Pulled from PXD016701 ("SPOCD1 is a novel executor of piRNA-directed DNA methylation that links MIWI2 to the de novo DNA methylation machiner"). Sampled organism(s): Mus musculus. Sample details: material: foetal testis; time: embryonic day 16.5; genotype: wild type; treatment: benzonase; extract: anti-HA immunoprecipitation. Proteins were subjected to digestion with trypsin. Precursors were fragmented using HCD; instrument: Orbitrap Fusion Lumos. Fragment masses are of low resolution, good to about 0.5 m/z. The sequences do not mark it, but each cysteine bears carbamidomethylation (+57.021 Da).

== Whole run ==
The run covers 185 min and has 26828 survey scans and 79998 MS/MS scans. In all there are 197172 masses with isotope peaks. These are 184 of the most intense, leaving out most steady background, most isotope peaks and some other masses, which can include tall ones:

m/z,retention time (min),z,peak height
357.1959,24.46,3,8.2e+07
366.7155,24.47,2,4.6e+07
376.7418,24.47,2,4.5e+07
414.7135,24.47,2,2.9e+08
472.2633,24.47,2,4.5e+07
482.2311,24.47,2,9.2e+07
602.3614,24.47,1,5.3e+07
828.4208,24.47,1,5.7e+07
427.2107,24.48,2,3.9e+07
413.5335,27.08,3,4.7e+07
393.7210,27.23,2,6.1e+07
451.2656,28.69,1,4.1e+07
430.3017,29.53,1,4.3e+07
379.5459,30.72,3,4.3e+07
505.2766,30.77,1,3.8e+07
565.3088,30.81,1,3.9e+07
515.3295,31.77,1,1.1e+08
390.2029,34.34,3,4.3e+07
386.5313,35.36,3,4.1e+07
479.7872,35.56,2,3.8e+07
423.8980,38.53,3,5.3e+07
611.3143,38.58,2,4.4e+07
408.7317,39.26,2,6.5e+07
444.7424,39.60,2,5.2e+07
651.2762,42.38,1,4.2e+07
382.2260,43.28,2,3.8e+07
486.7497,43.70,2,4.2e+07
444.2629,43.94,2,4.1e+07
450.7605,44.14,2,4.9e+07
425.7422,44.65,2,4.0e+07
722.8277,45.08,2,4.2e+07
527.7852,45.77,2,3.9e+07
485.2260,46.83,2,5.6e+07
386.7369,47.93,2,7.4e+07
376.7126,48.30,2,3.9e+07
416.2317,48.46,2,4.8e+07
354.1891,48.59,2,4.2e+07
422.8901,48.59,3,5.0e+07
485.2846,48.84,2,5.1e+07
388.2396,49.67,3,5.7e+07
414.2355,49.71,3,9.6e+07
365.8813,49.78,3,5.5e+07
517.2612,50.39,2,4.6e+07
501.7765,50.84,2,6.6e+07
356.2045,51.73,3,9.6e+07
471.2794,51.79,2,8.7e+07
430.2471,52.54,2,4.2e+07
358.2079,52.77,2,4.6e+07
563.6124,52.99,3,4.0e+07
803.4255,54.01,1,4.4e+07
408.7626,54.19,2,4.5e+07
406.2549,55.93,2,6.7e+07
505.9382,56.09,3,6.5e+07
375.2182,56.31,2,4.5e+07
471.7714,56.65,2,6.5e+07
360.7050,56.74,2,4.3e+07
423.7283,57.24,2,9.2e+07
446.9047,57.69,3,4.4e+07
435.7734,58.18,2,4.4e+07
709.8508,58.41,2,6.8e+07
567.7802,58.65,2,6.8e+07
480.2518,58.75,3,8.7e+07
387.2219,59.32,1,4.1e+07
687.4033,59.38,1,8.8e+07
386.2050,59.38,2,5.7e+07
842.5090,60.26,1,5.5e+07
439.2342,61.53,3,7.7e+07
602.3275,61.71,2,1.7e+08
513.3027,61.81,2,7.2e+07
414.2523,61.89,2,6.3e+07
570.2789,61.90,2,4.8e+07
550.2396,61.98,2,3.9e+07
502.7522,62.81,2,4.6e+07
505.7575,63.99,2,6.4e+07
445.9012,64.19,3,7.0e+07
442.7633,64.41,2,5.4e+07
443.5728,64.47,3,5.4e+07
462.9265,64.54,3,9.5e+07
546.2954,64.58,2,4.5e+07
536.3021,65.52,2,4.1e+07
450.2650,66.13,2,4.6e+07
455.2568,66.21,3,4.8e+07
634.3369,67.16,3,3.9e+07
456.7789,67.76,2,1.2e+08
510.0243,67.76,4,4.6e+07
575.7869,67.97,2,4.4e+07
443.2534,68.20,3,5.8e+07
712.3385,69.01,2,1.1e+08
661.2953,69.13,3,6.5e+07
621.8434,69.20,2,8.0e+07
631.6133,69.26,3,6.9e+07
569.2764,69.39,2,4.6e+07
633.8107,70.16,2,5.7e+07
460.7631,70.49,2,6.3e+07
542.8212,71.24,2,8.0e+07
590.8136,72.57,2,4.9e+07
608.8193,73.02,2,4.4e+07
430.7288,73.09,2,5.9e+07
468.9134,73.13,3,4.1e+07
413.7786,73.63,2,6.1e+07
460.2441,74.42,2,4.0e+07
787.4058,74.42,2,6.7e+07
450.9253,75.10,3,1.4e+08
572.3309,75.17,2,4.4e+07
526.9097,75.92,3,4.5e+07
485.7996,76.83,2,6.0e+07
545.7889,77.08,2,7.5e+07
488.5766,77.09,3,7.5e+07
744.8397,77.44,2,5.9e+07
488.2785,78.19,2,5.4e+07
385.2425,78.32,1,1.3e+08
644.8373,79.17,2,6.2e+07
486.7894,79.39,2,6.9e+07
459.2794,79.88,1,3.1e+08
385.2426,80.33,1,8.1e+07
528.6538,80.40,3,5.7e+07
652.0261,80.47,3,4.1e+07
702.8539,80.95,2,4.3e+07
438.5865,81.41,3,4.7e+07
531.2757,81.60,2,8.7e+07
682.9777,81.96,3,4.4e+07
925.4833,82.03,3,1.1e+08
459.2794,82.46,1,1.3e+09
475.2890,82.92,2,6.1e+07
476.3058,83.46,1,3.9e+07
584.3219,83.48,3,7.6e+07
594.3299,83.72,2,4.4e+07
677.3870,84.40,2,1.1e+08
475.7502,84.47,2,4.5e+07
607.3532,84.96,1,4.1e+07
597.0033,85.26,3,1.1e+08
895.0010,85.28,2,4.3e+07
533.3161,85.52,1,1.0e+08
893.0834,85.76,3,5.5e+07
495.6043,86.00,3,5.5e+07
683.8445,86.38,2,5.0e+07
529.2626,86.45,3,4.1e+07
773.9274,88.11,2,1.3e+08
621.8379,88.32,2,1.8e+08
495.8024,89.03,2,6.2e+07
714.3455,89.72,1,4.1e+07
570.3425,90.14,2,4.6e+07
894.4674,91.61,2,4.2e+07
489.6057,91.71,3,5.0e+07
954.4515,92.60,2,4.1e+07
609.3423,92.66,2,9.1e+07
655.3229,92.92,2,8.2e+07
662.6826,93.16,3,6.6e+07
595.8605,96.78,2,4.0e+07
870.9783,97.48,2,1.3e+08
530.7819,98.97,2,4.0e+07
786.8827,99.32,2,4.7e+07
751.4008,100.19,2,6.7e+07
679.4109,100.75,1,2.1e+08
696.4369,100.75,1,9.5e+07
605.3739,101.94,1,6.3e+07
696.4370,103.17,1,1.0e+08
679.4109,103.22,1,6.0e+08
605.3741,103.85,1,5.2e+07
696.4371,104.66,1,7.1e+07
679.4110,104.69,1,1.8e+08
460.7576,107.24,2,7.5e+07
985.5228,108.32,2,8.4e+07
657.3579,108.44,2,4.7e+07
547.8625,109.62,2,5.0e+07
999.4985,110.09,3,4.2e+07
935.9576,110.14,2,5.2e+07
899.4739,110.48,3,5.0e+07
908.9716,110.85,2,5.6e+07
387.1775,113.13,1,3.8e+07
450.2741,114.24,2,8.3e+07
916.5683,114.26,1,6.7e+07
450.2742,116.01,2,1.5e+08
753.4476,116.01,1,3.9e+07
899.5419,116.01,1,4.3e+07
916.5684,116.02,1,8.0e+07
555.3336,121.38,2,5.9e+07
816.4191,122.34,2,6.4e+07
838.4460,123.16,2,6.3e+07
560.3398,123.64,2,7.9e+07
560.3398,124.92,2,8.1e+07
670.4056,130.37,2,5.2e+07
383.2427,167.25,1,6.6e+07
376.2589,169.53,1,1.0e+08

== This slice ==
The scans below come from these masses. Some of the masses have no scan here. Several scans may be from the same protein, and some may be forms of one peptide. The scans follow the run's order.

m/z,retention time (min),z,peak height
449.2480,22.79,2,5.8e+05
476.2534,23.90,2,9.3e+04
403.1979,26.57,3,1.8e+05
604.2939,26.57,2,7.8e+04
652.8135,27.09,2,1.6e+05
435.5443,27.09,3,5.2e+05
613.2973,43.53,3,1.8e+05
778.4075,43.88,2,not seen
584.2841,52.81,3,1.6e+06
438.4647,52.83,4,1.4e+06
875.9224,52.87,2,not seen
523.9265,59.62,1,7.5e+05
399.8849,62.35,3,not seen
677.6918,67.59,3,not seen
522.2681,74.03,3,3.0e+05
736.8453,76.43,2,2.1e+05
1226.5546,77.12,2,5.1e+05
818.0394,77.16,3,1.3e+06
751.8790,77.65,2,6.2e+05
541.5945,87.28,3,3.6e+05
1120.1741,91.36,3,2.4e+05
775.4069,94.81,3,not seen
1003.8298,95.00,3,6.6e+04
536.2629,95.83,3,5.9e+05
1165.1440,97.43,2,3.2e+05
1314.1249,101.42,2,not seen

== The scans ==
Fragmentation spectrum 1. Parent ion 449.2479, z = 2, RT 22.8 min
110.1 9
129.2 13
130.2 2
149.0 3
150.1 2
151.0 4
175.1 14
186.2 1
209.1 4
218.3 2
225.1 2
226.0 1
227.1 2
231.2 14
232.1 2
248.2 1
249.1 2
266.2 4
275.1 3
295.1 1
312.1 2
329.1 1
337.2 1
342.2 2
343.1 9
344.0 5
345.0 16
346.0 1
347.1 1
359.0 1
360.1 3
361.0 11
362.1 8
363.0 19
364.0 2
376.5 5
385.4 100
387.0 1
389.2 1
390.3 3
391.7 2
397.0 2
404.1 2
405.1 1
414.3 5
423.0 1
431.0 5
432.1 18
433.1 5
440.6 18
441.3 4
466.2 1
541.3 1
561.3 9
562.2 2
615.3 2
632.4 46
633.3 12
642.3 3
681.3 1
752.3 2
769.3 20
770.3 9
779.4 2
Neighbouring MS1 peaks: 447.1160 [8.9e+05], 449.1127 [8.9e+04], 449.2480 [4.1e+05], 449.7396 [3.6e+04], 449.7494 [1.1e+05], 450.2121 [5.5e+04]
Peak annotations: 175.1 (y1) | 432.1 (y3) | 561.3 (y4) | 632.4 (y5) | 769.3 (y6) | 385.4 (y6^2) | 266.2 (b2) | 414.3 (y3-H2O) | 752.3 (y6-NH3) | 249.1 (b2-NH3) | 110.1 (immonium H) | 433.1 (y3 13C) | 562.2 (y4 13C) | 633.3 (y5 13C) | 770.3 (y6 13C)
Candidates:
1. KHAEKER (confident)
Protein: Band 4.1-like protein 5 (Epb41l5, Q8BGS1)

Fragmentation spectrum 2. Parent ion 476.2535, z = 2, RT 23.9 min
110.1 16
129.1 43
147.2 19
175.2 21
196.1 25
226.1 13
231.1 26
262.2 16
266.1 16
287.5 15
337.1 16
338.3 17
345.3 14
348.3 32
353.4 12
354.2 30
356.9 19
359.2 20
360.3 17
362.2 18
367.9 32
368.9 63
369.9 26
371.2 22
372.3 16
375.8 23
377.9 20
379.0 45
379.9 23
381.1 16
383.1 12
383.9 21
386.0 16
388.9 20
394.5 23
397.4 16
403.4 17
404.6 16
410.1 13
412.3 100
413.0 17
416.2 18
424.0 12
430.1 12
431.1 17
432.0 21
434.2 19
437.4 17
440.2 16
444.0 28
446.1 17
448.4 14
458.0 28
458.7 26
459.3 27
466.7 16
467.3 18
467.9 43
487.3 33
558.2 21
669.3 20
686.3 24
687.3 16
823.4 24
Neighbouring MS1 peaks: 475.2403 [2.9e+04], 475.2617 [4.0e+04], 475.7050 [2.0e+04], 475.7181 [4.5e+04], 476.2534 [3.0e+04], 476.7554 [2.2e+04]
Peak annotations: 147.2 (y1) | 262.2 (y2) | 487.3 (y4) | 558.2 (y5) | 686.3 (y6) | 823.4 (y7) | 412.3 (y7^2) | 266.1 (b2) | 129.1 (y1-H2O) | 669.3 (y6-NH3) | 467.3 (precursor-H2O^2) | 110.1 (immonium H)
Candidates:
1. KHQAPQDK (confident)
Protein: Low affinity immunoglobulin gamma Fc region receptor III (Fcgr3, P08508)

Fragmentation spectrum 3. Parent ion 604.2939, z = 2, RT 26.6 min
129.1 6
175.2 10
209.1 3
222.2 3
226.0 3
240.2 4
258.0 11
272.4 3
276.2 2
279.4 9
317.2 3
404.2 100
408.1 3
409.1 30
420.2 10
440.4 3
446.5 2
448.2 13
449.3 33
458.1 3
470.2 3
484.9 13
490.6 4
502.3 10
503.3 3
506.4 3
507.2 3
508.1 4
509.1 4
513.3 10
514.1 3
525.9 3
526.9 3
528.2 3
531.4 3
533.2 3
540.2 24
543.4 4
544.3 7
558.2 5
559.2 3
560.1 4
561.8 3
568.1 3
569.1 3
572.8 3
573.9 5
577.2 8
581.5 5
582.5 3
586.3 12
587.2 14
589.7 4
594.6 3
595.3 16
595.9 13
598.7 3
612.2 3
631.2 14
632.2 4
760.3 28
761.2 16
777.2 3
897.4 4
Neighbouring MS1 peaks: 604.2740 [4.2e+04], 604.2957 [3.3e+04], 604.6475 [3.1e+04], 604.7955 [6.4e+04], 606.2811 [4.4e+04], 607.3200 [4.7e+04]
Peak annotations: 175.2 (y1) | 317.2 (y3) | 502.3 (y5) | 631.2 (y6) | 760.3 (y7) | 897.4 (y8) | 449.3 (y8^2) | 484.9 (y9^2) | 240.2 (b2) | 448.2 (b4) | 577.2 (b5) | 777.2 (b7) | 222.2 (b2-H2O) | 560.1 (b5-NH3) | 420.2 (a4) | 595.3 (precursor-H2O^2) | 503.3 (y5 13C) | 632.2 (y6 13C) | 761.2 (y7 13C)
Candidates:
1. (pyro)-QKAHEEANAAR (confident)
Protein: U4/U6 small nuclear ribonucleoprotein Prp3 (Prpf3, Q922U1)

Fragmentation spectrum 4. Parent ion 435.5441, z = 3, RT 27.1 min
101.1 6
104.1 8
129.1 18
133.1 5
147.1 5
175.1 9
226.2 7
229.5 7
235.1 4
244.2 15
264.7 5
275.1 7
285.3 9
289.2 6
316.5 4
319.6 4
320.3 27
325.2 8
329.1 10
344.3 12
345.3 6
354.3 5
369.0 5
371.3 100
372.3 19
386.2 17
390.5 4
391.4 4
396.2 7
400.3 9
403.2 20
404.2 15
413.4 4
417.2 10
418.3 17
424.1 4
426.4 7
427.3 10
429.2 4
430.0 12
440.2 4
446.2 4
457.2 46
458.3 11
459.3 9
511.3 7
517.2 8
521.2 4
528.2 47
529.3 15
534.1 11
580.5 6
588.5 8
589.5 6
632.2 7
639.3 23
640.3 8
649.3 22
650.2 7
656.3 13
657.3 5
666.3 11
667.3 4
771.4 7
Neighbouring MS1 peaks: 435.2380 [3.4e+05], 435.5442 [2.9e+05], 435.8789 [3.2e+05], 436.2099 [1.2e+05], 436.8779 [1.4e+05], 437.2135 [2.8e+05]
Peak annotations: 147.1 (y1) | 244.2 (y2) | 400.3 (y3) | 457.2 (y4) | 528.2 (y5) | 264.7 (y5^2) | 656.3 (y6) | 329.1 (y6^2) | 771.4 (y7) | 289.2 (b2) | 403.2 (b3) | 534.1 (b4) | 649.3 (b5) | 325.2 (b5^2) | 129.1 (y1-H2O) | 440.2 (y4-NH3) | 511.3 (y5-NH3) | 639.3 (y6-NH3) | 632.2 (b5-NH3) | 101.1 (a1) | 386.2 (y7^2 or b3-NH3) | 104.1 (immonium M) | 458.3 (y4 13C) | 529.3 (y5 13C) | 640.3 (y6-NH3 13C) | 650.2 (b5 13C) | 657.3 (y6 13C)
Candidates:
1. KCNMDQAGRPK (confident)
Protein: DNA replication licensing factor MCM5 (Mcm5, P49718)

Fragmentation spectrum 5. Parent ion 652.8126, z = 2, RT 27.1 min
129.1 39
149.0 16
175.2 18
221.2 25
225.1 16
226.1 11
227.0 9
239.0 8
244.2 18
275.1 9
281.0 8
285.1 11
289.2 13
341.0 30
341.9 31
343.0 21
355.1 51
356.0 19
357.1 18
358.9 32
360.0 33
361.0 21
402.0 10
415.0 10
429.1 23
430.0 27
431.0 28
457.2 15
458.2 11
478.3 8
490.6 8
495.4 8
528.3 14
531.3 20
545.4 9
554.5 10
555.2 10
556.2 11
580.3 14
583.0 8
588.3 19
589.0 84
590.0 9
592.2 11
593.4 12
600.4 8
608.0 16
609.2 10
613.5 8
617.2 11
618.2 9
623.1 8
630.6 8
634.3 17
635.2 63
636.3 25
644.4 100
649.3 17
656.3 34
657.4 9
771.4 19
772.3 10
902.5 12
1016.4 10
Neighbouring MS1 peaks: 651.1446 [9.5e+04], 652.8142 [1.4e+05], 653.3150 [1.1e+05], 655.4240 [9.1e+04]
The same neutral mass as scan 4, at another charge and at about the same time. The peaks in common include that scan's b2, b5, y2, y4, y5, y6 and y7.
Peak annotations: 244.2 (y2) | 457.2 (y4) | 528.3 (y5) | 656.3 (y6) | 771.4 (y7) | 902.5 (y8) | 1016.4 (y9) | 589.0 (y10^2) | 289.2 (b2) | 649.3 (b5) | 129.1 (y1-H2O) | 657.4 (y6 13C) | 772.3 (y7 13C)
Candidates:
1. KCNMDQAGRPK (confident)
Protein: DNA replication licensing factor MCM5 (Mcm5, P49718)

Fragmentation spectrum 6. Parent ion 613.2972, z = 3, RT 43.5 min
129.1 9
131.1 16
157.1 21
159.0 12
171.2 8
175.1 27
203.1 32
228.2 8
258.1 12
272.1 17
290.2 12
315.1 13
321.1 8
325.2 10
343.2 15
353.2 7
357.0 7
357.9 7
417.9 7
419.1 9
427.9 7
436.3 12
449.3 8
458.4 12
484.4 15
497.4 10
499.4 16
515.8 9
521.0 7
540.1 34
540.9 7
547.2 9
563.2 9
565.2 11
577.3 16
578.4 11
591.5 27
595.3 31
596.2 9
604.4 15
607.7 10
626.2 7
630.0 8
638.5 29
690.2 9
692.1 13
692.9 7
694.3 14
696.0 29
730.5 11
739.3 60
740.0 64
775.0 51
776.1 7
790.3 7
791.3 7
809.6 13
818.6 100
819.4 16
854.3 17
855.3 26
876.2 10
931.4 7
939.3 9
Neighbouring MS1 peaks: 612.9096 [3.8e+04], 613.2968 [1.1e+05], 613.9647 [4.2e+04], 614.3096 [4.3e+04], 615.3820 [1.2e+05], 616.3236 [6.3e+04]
Peak annotations: 321.1 (y3) | 449.3 (y4) | 577.3 (y5) | 690.2 (y6) | 931.4 (y8) | 595.3 (y10^2) | 638.5 (y11^2) | 739.3 (y13^2) | 775.0 (y14^2) | 876.2 (y16^2) | 203.1 (b2) | 290.2 (b3) | 563.2 (b6) | 129.1 (y1-H2O) | 272.1 (b3-H2O) | 343.2 (b4-H2O) | 175.1 (a2) | 818.6 (y7 or y15^2) | 607.7 (precursor-H2O^3)
Candidates:
1. SDSASDSQEIKIQQSSK (confident)
Protein: Glycylpeptide N-tetradecanoyltransferase 2 (Nmt2, O70311)

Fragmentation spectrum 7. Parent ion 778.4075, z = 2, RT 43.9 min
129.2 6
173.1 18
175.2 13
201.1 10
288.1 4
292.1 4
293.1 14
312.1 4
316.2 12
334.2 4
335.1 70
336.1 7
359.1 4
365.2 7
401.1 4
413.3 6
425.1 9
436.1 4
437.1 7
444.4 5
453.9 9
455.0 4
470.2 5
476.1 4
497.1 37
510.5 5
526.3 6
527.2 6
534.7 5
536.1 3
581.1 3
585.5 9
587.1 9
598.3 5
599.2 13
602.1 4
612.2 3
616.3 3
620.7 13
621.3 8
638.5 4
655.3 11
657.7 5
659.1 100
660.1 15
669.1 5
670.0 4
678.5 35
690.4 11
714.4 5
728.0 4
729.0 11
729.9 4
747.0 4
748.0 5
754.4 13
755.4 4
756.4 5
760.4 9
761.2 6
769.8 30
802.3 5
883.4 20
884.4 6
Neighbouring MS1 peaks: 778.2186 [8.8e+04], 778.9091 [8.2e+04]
Peak annotations: 175.2 (y1) | 312.1 (y2) | 413.3 (y3) | 526.3 (y4) | 655.3 (y5) | 754.4 (y6) | 585.5 (y10^2) | 620.7 (y11^2) | 678.5 (y12^2) | 201.1 (b2) | 316.2 (b3) | 802.3 (b8) | 470.2 (b5-H2O) | 527.2 (b6-H2O) | 173.1 (a2) | 288.1 (a3) | 359.1 (a4) | 883.4 (y7 or b9-H2O) | 769.8 (precursor-H2O^2) | 755.4 (y6 13C)
Candidates:
1. TVDATGKEVELTHR (confident)
Protein: U4/U6 small nuclear ribonucleoprotein Prp3 (Prpf3, Q922U1)

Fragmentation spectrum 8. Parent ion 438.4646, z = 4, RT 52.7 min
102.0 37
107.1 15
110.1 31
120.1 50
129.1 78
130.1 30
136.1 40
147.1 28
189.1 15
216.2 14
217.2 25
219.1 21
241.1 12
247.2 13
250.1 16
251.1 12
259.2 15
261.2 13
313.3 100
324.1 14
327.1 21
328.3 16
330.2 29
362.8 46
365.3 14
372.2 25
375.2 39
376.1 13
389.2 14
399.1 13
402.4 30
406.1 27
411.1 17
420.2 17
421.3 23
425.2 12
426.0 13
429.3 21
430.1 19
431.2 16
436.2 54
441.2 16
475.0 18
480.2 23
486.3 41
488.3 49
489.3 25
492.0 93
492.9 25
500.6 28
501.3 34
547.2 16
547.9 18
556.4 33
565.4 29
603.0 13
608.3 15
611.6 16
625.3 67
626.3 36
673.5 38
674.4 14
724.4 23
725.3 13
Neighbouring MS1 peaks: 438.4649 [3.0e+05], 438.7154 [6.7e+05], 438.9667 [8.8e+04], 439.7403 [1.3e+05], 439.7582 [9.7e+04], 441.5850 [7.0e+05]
Peak annotations: 147.1 (y1) | 261.2 (y2) | 375.2 (y3) | 488.3 (y4) | 625.3 (y5) | 313.3 (y5^2) | 724.4 (y6) | 362.8 (y6^2) | 436.2 (y7^2) | 500.6 (y8^2) | 565.4 (y9^2) | 673.5 (y11^2) | 406.1 (b3) | 247.2 (b4^2) | 441.2 (b7^2) | 129.1 (y1-H2O) | 608.3 (y5-NH3) | 389.2 (b3-NH3) | 110.1 (immonium H) | 120.1 (immonium F) | 136.1 (immonium Y) | 626.3 (y5 13C) | 725.3 (y6 13C)
Candidates:
1. NYKSEEEFVHINNK (confident)
Protein: Lysine--tRNA ligase (Kars1, Q99MN1)

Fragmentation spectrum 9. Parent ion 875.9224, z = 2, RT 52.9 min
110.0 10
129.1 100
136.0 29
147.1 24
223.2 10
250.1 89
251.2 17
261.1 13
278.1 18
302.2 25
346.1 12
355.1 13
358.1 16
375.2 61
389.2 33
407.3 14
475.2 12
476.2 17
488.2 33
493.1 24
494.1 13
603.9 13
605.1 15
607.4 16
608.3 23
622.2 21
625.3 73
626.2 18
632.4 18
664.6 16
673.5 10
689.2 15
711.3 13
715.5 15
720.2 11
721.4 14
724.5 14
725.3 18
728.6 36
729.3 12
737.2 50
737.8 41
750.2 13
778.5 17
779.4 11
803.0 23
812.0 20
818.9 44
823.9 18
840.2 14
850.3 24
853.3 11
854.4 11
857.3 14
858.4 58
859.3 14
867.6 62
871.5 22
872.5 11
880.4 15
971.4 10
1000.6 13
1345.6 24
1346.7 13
The same neutral mass as scan 8, at another charge and at about the same time. Shared peaks include that scan's y1, y3, y4, y5, y6 and y11^2.
Peak annotations: 147.1 (y1) | 375.2 (y3) | 488.2 (y4) | 625.3 (y5) | 724.5 (y6) | 871.5 (y7) | 1000.6 (y8) | 1345.6 (y11) | 673.5 (y11^2) | 737.2 (y12^2) | 818.9 (y13^2) | 278.1 (b2) | 493.1 (b4) | 622.2 (b5) | 880.4 (b7) | 632.4 (b10^2) | 803.0 (b13^2) | 129.1 (y1-H2O) | 358.1 (y3-NH3) | 607.4 (y5-H2O) | 608.3 (y5-NH3) | 389.2 (b3-NH3) | 475.2 (b4-H2O) | 476.2 (b4-NH3) | 250.1 (a2) | 261.1 (y2 or b2-NH3) | 110.0 (immonium H) | 136.0 (immonium Y) | 626.2 (y5 13C) | 872.5 (y7 13C) | 1346.7 (y11 13C)
Candidates:
1. NYKSEEEFVHINNK (confident)
Protein: Lysine--tRNA ligase (Kars1, Q99MN1)

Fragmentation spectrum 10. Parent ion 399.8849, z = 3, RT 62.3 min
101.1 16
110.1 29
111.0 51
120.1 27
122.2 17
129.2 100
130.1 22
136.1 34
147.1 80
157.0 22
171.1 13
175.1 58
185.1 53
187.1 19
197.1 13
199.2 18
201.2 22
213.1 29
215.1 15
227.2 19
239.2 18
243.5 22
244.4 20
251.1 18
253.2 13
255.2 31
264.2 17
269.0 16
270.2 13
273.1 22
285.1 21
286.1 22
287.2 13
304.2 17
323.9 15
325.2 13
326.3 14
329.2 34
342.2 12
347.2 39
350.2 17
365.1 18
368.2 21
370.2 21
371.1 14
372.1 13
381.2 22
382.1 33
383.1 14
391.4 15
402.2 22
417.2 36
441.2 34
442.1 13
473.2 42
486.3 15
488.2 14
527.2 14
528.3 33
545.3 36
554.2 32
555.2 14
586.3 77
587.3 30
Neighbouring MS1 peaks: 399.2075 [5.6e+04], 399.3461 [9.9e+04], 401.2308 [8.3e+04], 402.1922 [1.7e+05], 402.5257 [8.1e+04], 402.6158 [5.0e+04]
Peak annotations: 175.1 (y1) | 304.2 (y2) | 417.2 (y3) | 545.3 (y4) | 239.2 (b2) | 120.1 (b2^2) | 370.2 (b3) | 441.2 (b4) | 554.2 (b5) | 391.4 (b7^2) | 286.1 (y2-H2O) | 527.2 (y4-H2O) | 342.2 (a3) | 110.1 (immonium H) | 442.1 (b4 13C) | 555.2 (b5 13C)
Candidates:
1. THMALVQLER (confident)
Protein: NAD-dependent protein deacylase sirtuin-6 (Sirt6, P59941)

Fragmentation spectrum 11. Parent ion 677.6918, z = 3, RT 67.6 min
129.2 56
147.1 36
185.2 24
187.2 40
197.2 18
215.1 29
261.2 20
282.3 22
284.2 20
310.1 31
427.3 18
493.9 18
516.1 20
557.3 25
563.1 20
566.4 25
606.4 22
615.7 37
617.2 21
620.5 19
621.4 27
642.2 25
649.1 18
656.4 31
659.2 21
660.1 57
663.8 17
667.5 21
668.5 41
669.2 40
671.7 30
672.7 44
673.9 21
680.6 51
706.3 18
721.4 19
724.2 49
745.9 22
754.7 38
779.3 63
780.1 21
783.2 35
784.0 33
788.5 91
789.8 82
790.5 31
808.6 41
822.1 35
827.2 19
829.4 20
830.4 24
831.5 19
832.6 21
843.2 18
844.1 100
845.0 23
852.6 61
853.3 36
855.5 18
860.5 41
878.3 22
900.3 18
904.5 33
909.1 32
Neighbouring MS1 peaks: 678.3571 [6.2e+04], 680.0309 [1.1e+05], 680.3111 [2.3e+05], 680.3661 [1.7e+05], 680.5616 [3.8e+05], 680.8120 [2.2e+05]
Peak annotations: 147.1 (y1) | 904.5 (y8) | 566.4 (y10^2) | 680.6 (y12^2) | 724.2 (y13^2) | 788.5 (y14^2) | 852.6 (y15^2) | 909.1 (y16^2) | 215.1 (b2) | 779.3 (b14^2) | 843.2 (b15^2) | 129.2 (y1-H2O) | 197.2 (b2-H2O) | 187.2 (a2)
Candidates:
1. (ac)-ATLQESEVKVDGEQKLSK (confident)
Protein: Lysine--tRNA ligase (Kars1, Q99MN1)

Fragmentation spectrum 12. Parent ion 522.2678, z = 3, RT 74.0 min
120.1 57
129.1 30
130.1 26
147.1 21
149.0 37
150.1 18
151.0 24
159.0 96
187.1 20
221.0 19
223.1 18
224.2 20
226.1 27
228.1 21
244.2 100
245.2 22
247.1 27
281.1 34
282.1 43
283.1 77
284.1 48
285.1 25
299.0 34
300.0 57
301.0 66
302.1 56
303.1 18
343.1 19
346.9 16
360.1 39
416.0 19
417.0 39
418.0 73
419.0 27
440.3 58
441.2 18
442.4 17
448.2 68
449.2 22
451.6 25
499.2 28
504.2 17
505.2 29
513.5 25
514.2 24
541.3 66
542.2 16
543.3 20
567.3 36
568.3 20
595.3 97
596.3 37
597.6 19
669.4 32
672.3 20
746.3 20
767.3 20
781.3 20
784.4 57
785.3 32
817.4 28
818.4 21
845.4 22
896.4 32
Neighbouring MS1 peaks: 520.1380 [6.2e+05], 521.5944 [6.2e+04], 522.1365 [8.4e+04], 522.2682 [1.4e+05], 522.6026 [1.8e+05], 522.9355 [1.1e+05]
Peak annotations: 147.1 (y1) | 244.2 (y2) | 343.1 (y3) | 440.3 (y4) | 568.3 (y5) | 669.4 (y6) | 784.4 (y7) | 448.2 (b3) | 595.3 (b4) | 781.3 (b5) | 896.4 (b6) | 499.2 (b7^2) | 129.1 (a1) | 120.1 (immonium F) | 159.0 (immonium W) | 441.2 (y4 13C) | 449.2 (b3 13C) | 596.3 (b4 13C) | 785.3 (y7 13C)
Candidates:
1. RYQFWDTQPVPK (confident)
Protein: Glycylpeptide N-tetradecanoyltransferase 2 (Nmt2, O70311)

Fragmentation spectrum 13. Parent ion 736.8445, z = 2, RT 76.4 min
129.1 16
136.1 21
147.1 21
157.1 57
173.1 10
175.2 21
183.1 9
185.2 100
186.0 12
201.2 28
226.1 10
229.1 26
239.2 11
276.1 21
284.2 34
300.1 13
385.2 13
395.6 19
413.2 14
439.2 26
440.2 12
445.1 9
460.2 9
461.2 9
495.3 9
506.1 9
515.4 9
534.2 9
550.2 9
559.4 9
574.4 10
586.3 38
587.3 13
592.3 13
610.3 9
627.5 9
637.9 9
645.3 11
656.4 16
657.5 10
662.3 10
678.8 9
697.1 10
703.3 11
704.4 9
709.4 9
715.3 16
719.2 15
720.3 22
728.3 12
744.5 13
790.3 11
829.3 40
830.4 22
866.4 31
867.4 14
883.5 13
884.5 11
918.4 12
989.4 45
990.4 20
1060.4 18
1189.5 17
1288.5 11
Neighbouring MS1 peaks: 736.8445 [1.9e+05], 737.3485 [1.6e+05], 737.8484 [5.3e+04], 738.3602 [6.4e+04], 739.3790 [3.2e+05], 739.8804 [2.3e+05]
Peak annotations: 175.2 (y1) | 276.1 (y2) | 439.2 (y3) | 586.3 (y4) | 715.3 (y5) | 829.3 (y6) | 989.4 (y7) | 495.3 (y7^2) | 1060.4 (y8) | 1189.5 (y9) | 1288.5 (y10) | 185.2 (b2) | 284.2 (b3) | 413.2 (b4) | 385.2 (a4) | 157.1 (a2 or y1-H2O) | 136.1 (immonium Y) | 587.3 (y4 13C) | 830.4 (y6 13C) | 990.4 (y7 13C)
Candidates:
1. ALVEACNEFYTR (confident)
Protein: Poly [ADP-ribose] polymerase 2 (Parp2, O88554)

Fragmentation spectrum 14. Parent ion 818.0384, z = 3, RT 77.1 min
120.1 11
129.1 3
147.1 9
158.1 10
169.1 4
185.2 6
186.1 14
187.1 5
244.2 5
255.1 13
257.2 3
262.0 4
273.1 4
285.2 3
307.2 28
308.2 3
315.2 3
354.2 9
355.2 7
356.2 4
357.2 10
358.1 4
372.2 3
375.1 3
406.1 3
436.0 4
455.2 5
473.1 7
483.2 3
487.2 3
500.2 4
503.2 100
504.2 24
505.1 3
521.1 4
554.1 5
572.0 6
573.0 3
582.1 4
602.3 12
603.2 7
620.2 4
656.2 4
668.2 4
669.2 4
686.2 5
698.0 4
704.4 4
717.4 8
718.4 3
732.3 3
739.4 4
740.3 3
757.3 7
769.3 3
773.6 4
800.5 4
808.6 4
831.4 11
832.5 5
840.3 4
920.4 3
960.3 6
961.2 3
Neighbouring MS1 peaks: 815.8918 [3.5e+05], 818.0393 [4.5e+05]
Peak annotations: 147.1 (y1) | 307.2 (y2) | 406.1 (y3) | 503.2 (y4) | 602.3 (y5) | 717.4 (y6) | 831.4 (y7) | 186.1 (b2) | 273.1 (b3) | 372.2 (b4) | 500.2 (b5) | 686.2 (b7) | 757.3 (b8) | 129.1 (y1-H2O) | 169.1 (b2-NH3) | 255.1 (b3-H2O) | 354.2 (b4-H2O) | 483.2 (b5-NH3) | 739.4 (b8-H2O) | 840.3 (b9-H2O) | 158.1 (a2) | 120.1 (immonium F) | 504.2 (y4 13C) | 718.4 (y6 13C) | 832.5 (y7 13C)
Candidates:
1. NASVQDAATNSTAFNENDVPVCK (confident)
Protein: Band 4.1-like protein 5 (Epb41l5, Q8BGS1)

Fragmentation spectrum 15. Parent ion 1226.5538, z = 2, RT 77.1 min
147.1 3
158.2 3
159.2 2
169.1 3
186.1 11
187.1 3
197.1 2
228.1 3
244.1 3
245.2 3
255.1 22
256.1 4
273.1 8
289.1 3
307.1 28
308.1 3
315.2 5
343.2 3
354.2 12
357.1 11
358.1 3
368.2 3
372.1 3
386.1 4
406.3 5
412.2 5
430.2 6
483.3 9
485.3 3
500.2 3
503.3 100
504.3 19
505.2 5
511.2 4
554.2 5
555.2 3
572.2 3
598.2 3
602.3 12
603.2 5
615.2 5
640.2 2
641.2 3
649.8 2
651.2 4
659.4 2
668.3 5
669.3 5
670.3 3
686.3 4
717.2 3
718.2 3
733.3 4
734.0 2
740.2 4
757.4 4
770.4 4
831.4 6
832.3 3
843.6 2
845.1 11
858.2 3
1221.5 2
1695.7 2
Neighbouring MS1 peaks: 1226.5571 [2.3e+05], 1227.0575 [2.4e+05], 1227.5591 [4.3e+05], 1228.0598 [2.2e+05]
Same neutral mass as scan 14, in a different charge state and at about the same time. Recurring here: scan 14's b7, b8, y1, y2, y3, y4, y5 and y7.
Peak annotations: 147.1 (y1) | 307.1 (y2) | 406.3 (y3) | 503.3 (y4) | 602.3 (y5) | 831.4 (y7) | 1221.5 (y10) | 1695.7 (y15) | 186.1 (b2) | 273.1 (b3) | 372.1 (b4) | 500.2 (b5) | 615.2 (b6) | 686.3 (b7) | 757.4 (b8) | 289.1 (y2-H2O) | 485.3 (y4-H2O) | 169.1 (b2-NH3) | 255.1 (b3-H2O) | 354.2 (b4-H2O) | 483.3 (b5-NH3) | 598.2 (b6-NH3) | 668.3 (b7-H2O) | 669.3 (b7-NH3) | 740.2 (b8-NH3) | 158.2 (a2) | 504.3 (y4 13C) | 603.2 (y5 13C) | 832.3 (y7 13C)
Candidates:
1. NASVQDAATNSTAFNENDVPVCK (confident)
Protein: Band 4.1-like protein 5 (Epb41l5, Q8BGS1)

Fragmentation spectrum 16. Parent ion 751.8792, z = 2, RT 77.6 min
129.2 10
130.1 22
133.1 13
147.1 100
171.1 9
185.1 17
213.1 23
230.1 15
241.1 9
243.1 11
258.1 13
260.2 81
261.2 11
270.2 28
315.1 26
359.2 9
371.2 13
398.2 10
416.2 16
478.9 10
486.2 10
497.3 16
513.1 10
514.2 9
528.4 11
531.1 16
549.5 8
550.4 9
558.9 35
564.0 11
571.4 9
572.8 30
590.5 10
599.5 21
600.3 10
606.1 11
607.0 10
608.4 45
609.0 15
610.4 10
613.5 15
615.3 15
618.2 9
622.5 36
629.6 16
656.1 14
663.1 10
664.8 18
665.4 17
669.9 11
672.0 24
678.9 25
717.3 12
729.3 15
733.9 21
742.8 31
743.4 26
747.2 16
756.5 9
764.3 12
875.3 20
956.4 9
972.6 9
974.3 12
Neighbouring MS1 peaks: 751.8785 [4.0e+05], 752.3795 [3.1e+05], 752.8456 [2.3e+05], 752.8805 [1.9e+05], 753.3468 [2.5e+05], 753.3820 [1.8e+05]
Peak annotations: 147.1 (y1) | 260.2 (y2) | 359.2 (y3) | 756.5 (y7) | 972.6 (y9) | 672.0 (y13^2) | 258.1 (b2) | 315.1 (b3) | 416.2 (b4) | 531.1 (b5) | 618.2 (b6) | 747.2 (b7) | 875.3 (b8) | 974.3 (b9) | 572.8 (b11^2) | 622.5 (b12^2) | 243.1 (y2-NH3) | 610.4 (y6-H2O) | 398.2 (b4-H2O) | 513.1 (b5-H2O) | 729.3 (b7-H2O) | 956.4 (b9-H2O) | 133.1 (a1) | 230.1 (a2) | 742.8 (precursor-H2O^2)
Candidates:
1. CPGTDSEKVGLVLQ (confident)
Protein: Glycylpeptide N-tetradecanoyltransferase 2 (Nmt2, O70311)

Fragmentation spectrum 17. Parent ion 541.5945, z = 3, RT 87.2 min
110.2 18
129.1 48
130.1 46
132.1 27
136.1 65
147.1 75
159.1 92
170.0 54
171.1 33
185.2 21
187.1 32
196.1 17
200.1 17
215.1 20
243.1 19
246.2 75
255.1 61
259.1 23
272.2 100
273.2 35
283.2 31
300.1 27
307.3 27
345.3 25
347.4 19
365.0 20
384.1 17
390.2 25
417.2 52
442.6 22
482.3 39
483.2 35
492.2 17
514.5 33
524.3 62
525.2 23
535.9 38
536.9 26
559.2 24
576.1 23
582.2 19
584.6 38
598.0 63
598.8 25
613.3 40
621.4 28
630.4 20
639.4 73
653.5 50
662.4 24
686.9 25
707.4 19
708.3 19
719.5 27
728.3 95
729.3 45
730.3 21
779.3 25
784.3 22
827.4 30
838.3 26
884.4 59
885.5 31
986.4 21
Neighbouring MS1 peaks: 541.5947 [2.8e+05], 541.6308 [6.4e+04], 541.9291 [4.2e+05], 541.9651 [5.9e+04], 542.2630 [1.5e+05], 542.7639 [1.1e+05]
Peak annotations: 147.1 (y1) | 246.2 (y2) | 345.3 (y3) | 482.3 (y4) | 613.3 (y5) | 307.3 (y5^2) | 728.3 (y6) | 365.0 (y6^2) | 827.4 (y7) | 884.4 (y8) | 524.3 (y9^2) | 598.0 (y10^2) | 662.4 (y11^2) | 300.1 (b2) | 576.1 (b4) | 129.1 (y1-H2O) | 272.2 (a2) | 535.9 (precursor-H2O^3) | 110.2 (immonium H) | 136.1 (immonium Y) | 159.1 (immonium W) | 729.3 (y6 13C) | 885.5 (y8 13C)
Candidates:
1. WLEM(ox)YGVDMHVVK (confident)
Protein: Band 4.1-like protein 5 (Epb41l5, Q8BGS1)

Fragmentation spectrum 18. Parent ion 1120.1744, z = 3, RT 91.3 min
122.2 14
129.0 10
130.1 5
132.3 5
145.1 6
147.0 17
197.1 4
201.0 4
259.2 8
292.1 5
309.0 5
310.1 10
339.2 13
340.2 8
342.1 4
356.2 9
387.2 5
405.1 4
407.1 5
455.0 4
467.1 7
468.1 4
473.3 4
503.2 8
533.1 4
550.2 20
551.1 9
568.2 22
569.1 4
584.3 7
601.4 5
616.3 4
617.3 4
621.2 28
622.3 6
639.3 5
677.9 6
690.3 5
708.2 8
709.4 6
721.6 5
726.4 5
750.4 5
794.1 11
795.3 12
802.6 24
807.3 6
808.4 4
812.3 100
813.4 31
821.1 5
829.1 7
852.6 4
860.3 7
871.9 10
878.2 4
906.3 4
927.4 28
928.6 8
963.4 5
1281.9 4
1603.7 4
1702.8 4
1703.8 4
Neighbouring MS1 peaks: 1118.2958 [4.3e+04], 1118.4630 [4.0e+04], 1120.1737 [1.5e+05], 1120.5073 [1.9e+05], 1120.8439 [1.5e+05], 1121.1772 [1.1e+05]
Peak annotations: 147.0 (y1) | 310.1 (y2) | 601.4 (y4) | 812.3 (y6) | 927.4 (y7) | 339.2 (b3) | 467.1 (b4) | 568.2 (b5) | 639.3 (b6) | 726.4 (b7) | 1603.7 (b16) | 802.6 (b16^2) | 1702.8 (b17) | 129.0 (y1-H2O) | 292.1 (y2-H2O) | 584.3 (y4-NH3) | 795.3 (y6-NH3) | 550.2 (b5-H2O) | 621.2 (b6-H2O) | 708.2 (b7-H2O) | 794.1 (b16-NH3^2) | 197.1 (a2) | 871.9 (b18-NH3^2 or b18-H2O^2) | 569.1 (b5 13C) | 622.3 (b6-H2O 13C) | 813.4 (y6 13C) | 928.6 (y7 13C) | 1703.8 (b17 13C)
Candidates:
1. (pyro)-QLNQTASAPNHTADNGVGAEEETLDPNQYYK (fairly confident)
Protein: Lysine--tRNA ligase (Kars1, Q99MN1)

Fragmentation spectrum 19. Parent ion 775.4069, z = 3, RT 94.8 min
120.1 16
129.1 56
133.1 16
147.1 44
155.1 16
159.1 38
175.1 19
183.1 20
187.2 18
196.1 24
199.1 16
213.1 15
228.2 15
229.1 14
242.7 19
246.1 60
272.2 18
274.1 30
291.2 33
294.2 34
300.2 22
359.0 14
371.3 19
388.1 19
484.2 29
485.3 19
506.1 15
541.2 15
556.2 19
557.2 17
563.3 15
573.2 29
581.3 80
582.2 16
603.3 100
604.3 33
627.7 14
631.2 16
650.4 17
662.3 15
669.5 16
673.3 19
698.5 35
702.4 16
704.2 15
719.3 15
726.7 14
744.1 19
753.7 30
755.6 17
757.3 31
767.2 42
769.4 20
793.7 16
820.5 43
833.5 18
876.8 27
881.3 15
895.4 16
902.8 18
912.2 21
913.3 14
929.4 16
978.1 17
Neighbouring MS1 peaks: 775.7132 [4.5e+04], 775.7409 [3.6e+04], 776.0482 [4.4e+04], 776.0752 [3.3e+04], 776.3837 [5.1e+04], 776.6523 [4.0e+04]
Peak annotations: 147.1 (y1) | 294.2 (y2) | 603.3 (y5) | 702.4 (y6) | 755.6 (y14^2) | 876.8 (y16^2) | 912.2 (y17^2) | 274.1 (b2) | 388.1 (b3) | 573.2 (b5) | 129.1 (y1-H2O) | 484.2 (b4-H2O) | 556.2 (b5-NH3) | 133.1 (a1) | 246.1 (a2) | 698.5 (y13^2 or b13^2) | 929.4 (y8 or b8) | 769.4 (precursor-H2O^3) | 120.1 (immonium F) | 604.3 (y5 13C)
Candidates:
1. CLNNAIENPALNAVKVPPDFK (confident)
Protein: Band 4.1-like protein 5 (Epb41l5, Q8BGS1)

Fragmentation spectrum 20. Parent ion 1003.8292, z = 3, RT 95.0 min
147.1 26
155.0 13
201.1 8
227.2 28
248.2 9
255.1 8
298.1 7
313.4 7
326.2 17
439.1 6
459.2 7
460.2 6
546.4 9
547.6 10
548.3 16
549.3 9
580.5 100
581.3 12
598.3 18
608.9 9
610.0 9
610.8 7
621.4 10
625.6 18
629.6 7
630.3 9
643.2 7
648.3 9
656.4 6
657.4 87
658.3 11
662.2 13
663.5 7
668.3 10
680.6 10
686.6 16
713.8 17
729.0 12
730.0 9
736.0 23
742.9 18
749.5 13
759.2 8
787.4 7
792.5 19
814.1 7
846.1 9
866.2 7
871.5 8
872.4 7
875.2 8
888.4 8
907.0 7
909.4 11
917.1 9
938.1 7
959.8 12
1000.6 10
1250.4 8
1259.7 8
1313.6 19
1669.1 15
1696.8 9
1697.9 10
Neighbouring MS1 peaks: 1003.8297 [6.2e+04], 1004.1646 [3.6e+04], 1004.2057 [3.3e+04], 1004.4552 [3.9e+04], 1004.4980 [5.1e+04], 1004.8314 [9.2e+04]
Peak annotations: 147.1 (y1) | 248.2 (y2) | 255.1 (y4^2) | 662.2 (y6) | 749.5 (y7) | 580.5 (y11^2) | 608.9 (y12^2) | 1313.6 (y13) | 657.4 (y13^2) | 713.8 (y14^2) | 643.2 (b5) | 871.5 (b7) | 1000.6 (b8) | 630.3 (b10^2) | 742.9 (b12^2) | 792.5 (b13^2) | 1696.8 (b14) | 548.3 (y5-NH3) | 648.3 (y13-H2O^2) | 888.4 (b15-H2O^2) | 917.1 (b16-H2O^2) | 1697.9 (b14 13C)
Candidates:
1. IPRFEEVEEEPEVIPGPPSESPGM(ox)LTK (confident)
Protein: U4/U6 small nuclear ribonucleoprotein Prp3 (Prpf3, Q922U1)

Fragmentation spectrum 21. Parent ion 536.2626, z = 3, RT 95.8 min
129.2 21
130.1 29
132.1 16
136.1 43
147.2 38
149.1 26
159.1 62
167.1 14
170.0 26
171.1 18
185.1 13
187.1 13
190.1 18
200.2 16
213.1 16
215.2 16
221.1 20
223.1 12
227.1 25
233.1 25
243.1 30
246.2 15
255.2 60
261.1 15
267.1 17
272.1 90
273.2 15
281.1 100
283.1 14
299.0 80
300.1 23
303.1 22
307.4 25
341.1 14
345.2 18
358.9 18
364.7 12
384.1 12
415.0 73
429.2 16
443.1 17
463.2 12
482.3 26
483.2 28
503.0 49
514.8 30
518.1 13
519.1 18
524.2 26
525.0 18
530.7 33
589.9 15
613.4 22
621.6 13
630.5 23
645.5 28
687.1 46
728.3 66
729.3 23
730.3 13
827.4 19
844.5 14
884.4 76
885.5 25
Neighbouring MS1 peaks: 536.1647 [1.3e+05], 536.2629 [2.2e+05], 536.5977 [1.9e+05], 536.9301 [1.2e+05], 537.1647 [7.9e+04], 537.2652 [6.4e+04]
Against scan 17, this peptide measures about 16.00 Da lighter. Recurring here: scan 17's y4, y5, y5^2, y6, y6^2, y7, y8 and y9^2. Moved by the same mass, divided by the ion's charge: scan 17's y10^2 to 589.9.
Peak annotations: 147.2 (y1) | 246.2 (y2) | 345.2 (y3) | 482.3 (y4) | 613.4 (y5) | 307.4 (y5^2) | 728.3 (y6) | 364.7 (y6^2) | 827.4 (y7) | 884.4 (y8) | 443.1 (y8^2) | 524.2 (y9^2) | 589.9 (y10^2) | 429.2 (b3) | 272.1 (a2) | 136.1 (immonium Y) | 159.1 (immonium W) | 729.3 (y6 13C) | 885.5 (y8 13C)
Candidates:
1. WLEMYGVDMHVVK (confident)
Protein: Band 4.1-like protein 5 (Epb41l5, Q8BGS1)

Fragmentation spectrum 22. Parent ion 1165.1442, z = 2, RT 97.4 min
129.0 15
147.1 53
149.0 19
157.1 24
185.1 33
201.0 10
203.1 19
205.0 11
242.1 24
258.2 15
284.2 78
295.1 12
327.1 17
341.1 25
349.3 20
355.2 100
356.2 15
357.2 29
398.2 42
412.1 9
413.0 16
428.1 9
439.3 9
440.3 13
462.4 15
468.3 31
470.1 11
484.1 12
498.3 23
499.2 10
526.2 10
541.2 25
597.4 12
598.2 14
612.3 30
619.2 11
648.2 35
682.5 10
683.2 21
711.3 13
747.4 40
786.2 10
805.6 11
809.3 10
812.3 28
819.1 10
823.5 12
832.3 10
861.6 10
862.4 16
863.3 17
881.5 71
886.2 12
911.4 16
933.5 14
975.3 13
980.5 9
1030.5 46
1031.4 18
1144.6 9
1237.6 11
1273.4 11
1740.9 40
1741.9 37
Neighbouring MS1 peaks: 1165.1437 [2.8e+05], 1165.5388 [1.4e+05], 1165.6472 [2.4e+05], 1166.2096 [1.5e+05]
Peak annotations: -
Candidates: not identified

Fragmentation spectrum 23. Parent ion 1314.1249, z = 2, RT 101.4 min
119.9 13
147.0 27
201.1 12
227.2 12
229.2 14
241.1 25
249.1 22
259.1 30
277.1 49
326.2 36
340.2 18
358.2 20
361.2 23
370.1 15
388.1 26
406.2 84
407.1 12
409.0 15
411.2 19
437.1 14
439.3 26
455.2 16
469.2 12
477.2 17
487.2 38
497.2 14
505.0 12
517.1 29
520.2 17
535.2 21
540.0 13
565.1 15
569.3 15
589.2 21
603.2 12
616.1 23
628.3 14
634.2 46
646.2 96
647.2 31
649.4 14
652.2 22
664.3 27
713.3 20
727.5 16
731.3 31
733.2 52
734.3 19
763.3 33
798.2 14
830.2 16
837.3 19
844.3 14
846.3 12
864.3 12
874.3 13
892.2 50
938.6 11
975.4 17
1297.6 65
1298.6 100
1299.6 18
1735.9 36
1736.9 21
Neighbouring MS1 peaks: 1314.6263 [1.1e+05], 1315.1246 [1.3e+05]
Peak annotations: 147.0 (y1) | 361.2 (y3) | 646.2 (y6) | 733.2 (y7) | 1297.6 (y13) | 649.4 (y13^2) | 1735.9 (y17) | 277.1 (b2) | 406.2 (b3) | 634.2 (b5) | 763.3 (b6) | 892.2 (b7) | 628.3 (y6-H2O) | 844.3 (y8-H2O) | 259.1 (b2-H2O) | 388.1 (b3-H2O) | 487.2 (b4-H2O) | 616.1 (b5-H2O) | 874.3 (b7-H2O) | 249.1 (a2) | 477.2 (a4) | 864.3 (a7) | 407.1 (b3 13C) | 647.2 (y6 13C) | 734.3 (y7 13C) | 1736.9 (y17 13C)
Candidates:
1. FEEVEEEPEVIPGPPSESPGMLTK (fairly confident)
Protein: U4/U6 small nuclear ribonucleoprotein Prp3 (Prpf3, Q922U1)

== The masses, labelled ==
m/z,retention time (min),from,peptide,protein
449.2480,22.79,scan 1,KHAEKER,Epb41l5
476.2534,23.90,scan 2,KHQAPQDK,Fcgr3
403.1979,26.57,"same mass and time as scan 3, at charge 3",(pyro)-QKAHEEANAAR,Prpf3
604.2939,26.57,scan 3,(pyro)-QKAHEEANAAR,Prpf3
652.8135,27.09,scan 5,KCNMDQAGRPK,Mcm5
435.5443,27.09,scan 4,KCNMDQAGRPK,Mcm5
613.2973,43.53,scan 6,SDSASDSQEIKIQQSSK,Nmt2
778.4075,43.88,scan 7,TVDATGKEVELTHR,Prpf3
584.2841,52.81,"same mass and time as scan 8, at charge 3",NYKSEEEFVHINNK,Kars1
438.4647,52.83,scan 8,NYKSEEEFVHINNK,Kars1
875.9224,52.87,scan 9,NYKSEEEFVHINNK,Kars1
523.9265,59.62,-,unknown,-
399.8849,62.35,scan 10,THMALVQLER,Sirt6
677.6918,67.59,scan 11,(ac)-ATLQESEVKVDGEQKLSK,Kars1
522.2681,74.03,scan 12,RYQFWDTQPVPK,Nmt2
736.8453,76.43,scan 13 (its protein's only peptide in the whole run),ALVEACNEFYTR,Parp2 (rests on one peptide)
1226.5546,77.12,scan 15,NASVQDAATNSTAFNENDVPVCK,Epb41l5
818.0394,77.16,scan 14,NASVQDAATNSTAFNENDVPVCK,Epb41l5
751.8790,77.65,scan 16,CPGTDSEKVGLVLQ,Nmt2
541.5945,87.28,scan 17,WLEM(ox)YGVDMHVVK,Epb41l5
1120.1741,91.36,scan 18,(pyro)-QLNQTASAPNHTADNGVGAEEETLDPNQYYK,Kars1
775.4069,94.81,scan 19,CLNNAIENPALNAVKVPPDFK,Epb41l5
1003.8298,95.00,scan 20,IPRFEEVEEEPEVIPGPPSESPGM(ox)LTK,Prpf3
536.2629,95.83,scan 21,WLEMYGVDMHVVK,Epb41l5
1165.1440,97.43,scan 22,unknown,-
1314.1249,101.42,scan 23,FEEVEEEPEVIPGPPSESPGMLTK,Prpf3

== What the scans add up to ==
- Scans 1, 14, 15, 17, 19 and 21: 4 peptides of Band 4.1-like protein 5 (Epb41l5, Q8BGS1). These scans cover residues 16-22, 226-238, 542-562 and 587-609 of its 731 residues.
- Scans 3, 7, 20 and 23: 4 peptides of U4/U6 small nuclear ribonucleoprotein Prp3 (Prpf3, Q922U1). These scans cover residues 113-139, 264-277 and 508-518 of its 683 residues.
- Scans 6, 12 and 16: 3 peptides of Glycylpeptide N-tetradecanoyltransferase 2 (Nmt2, O70311). These scans cover residues 66-82, 149-160 and 516-529 of its 529 residues.
- Scans 8, 9, 11 and 18: 3 peptides of Lysine--tRNA ligase (Kars1, Q99MN1). These scans cover residues 2-19, 46-76 and 160-173 of its 595 residues.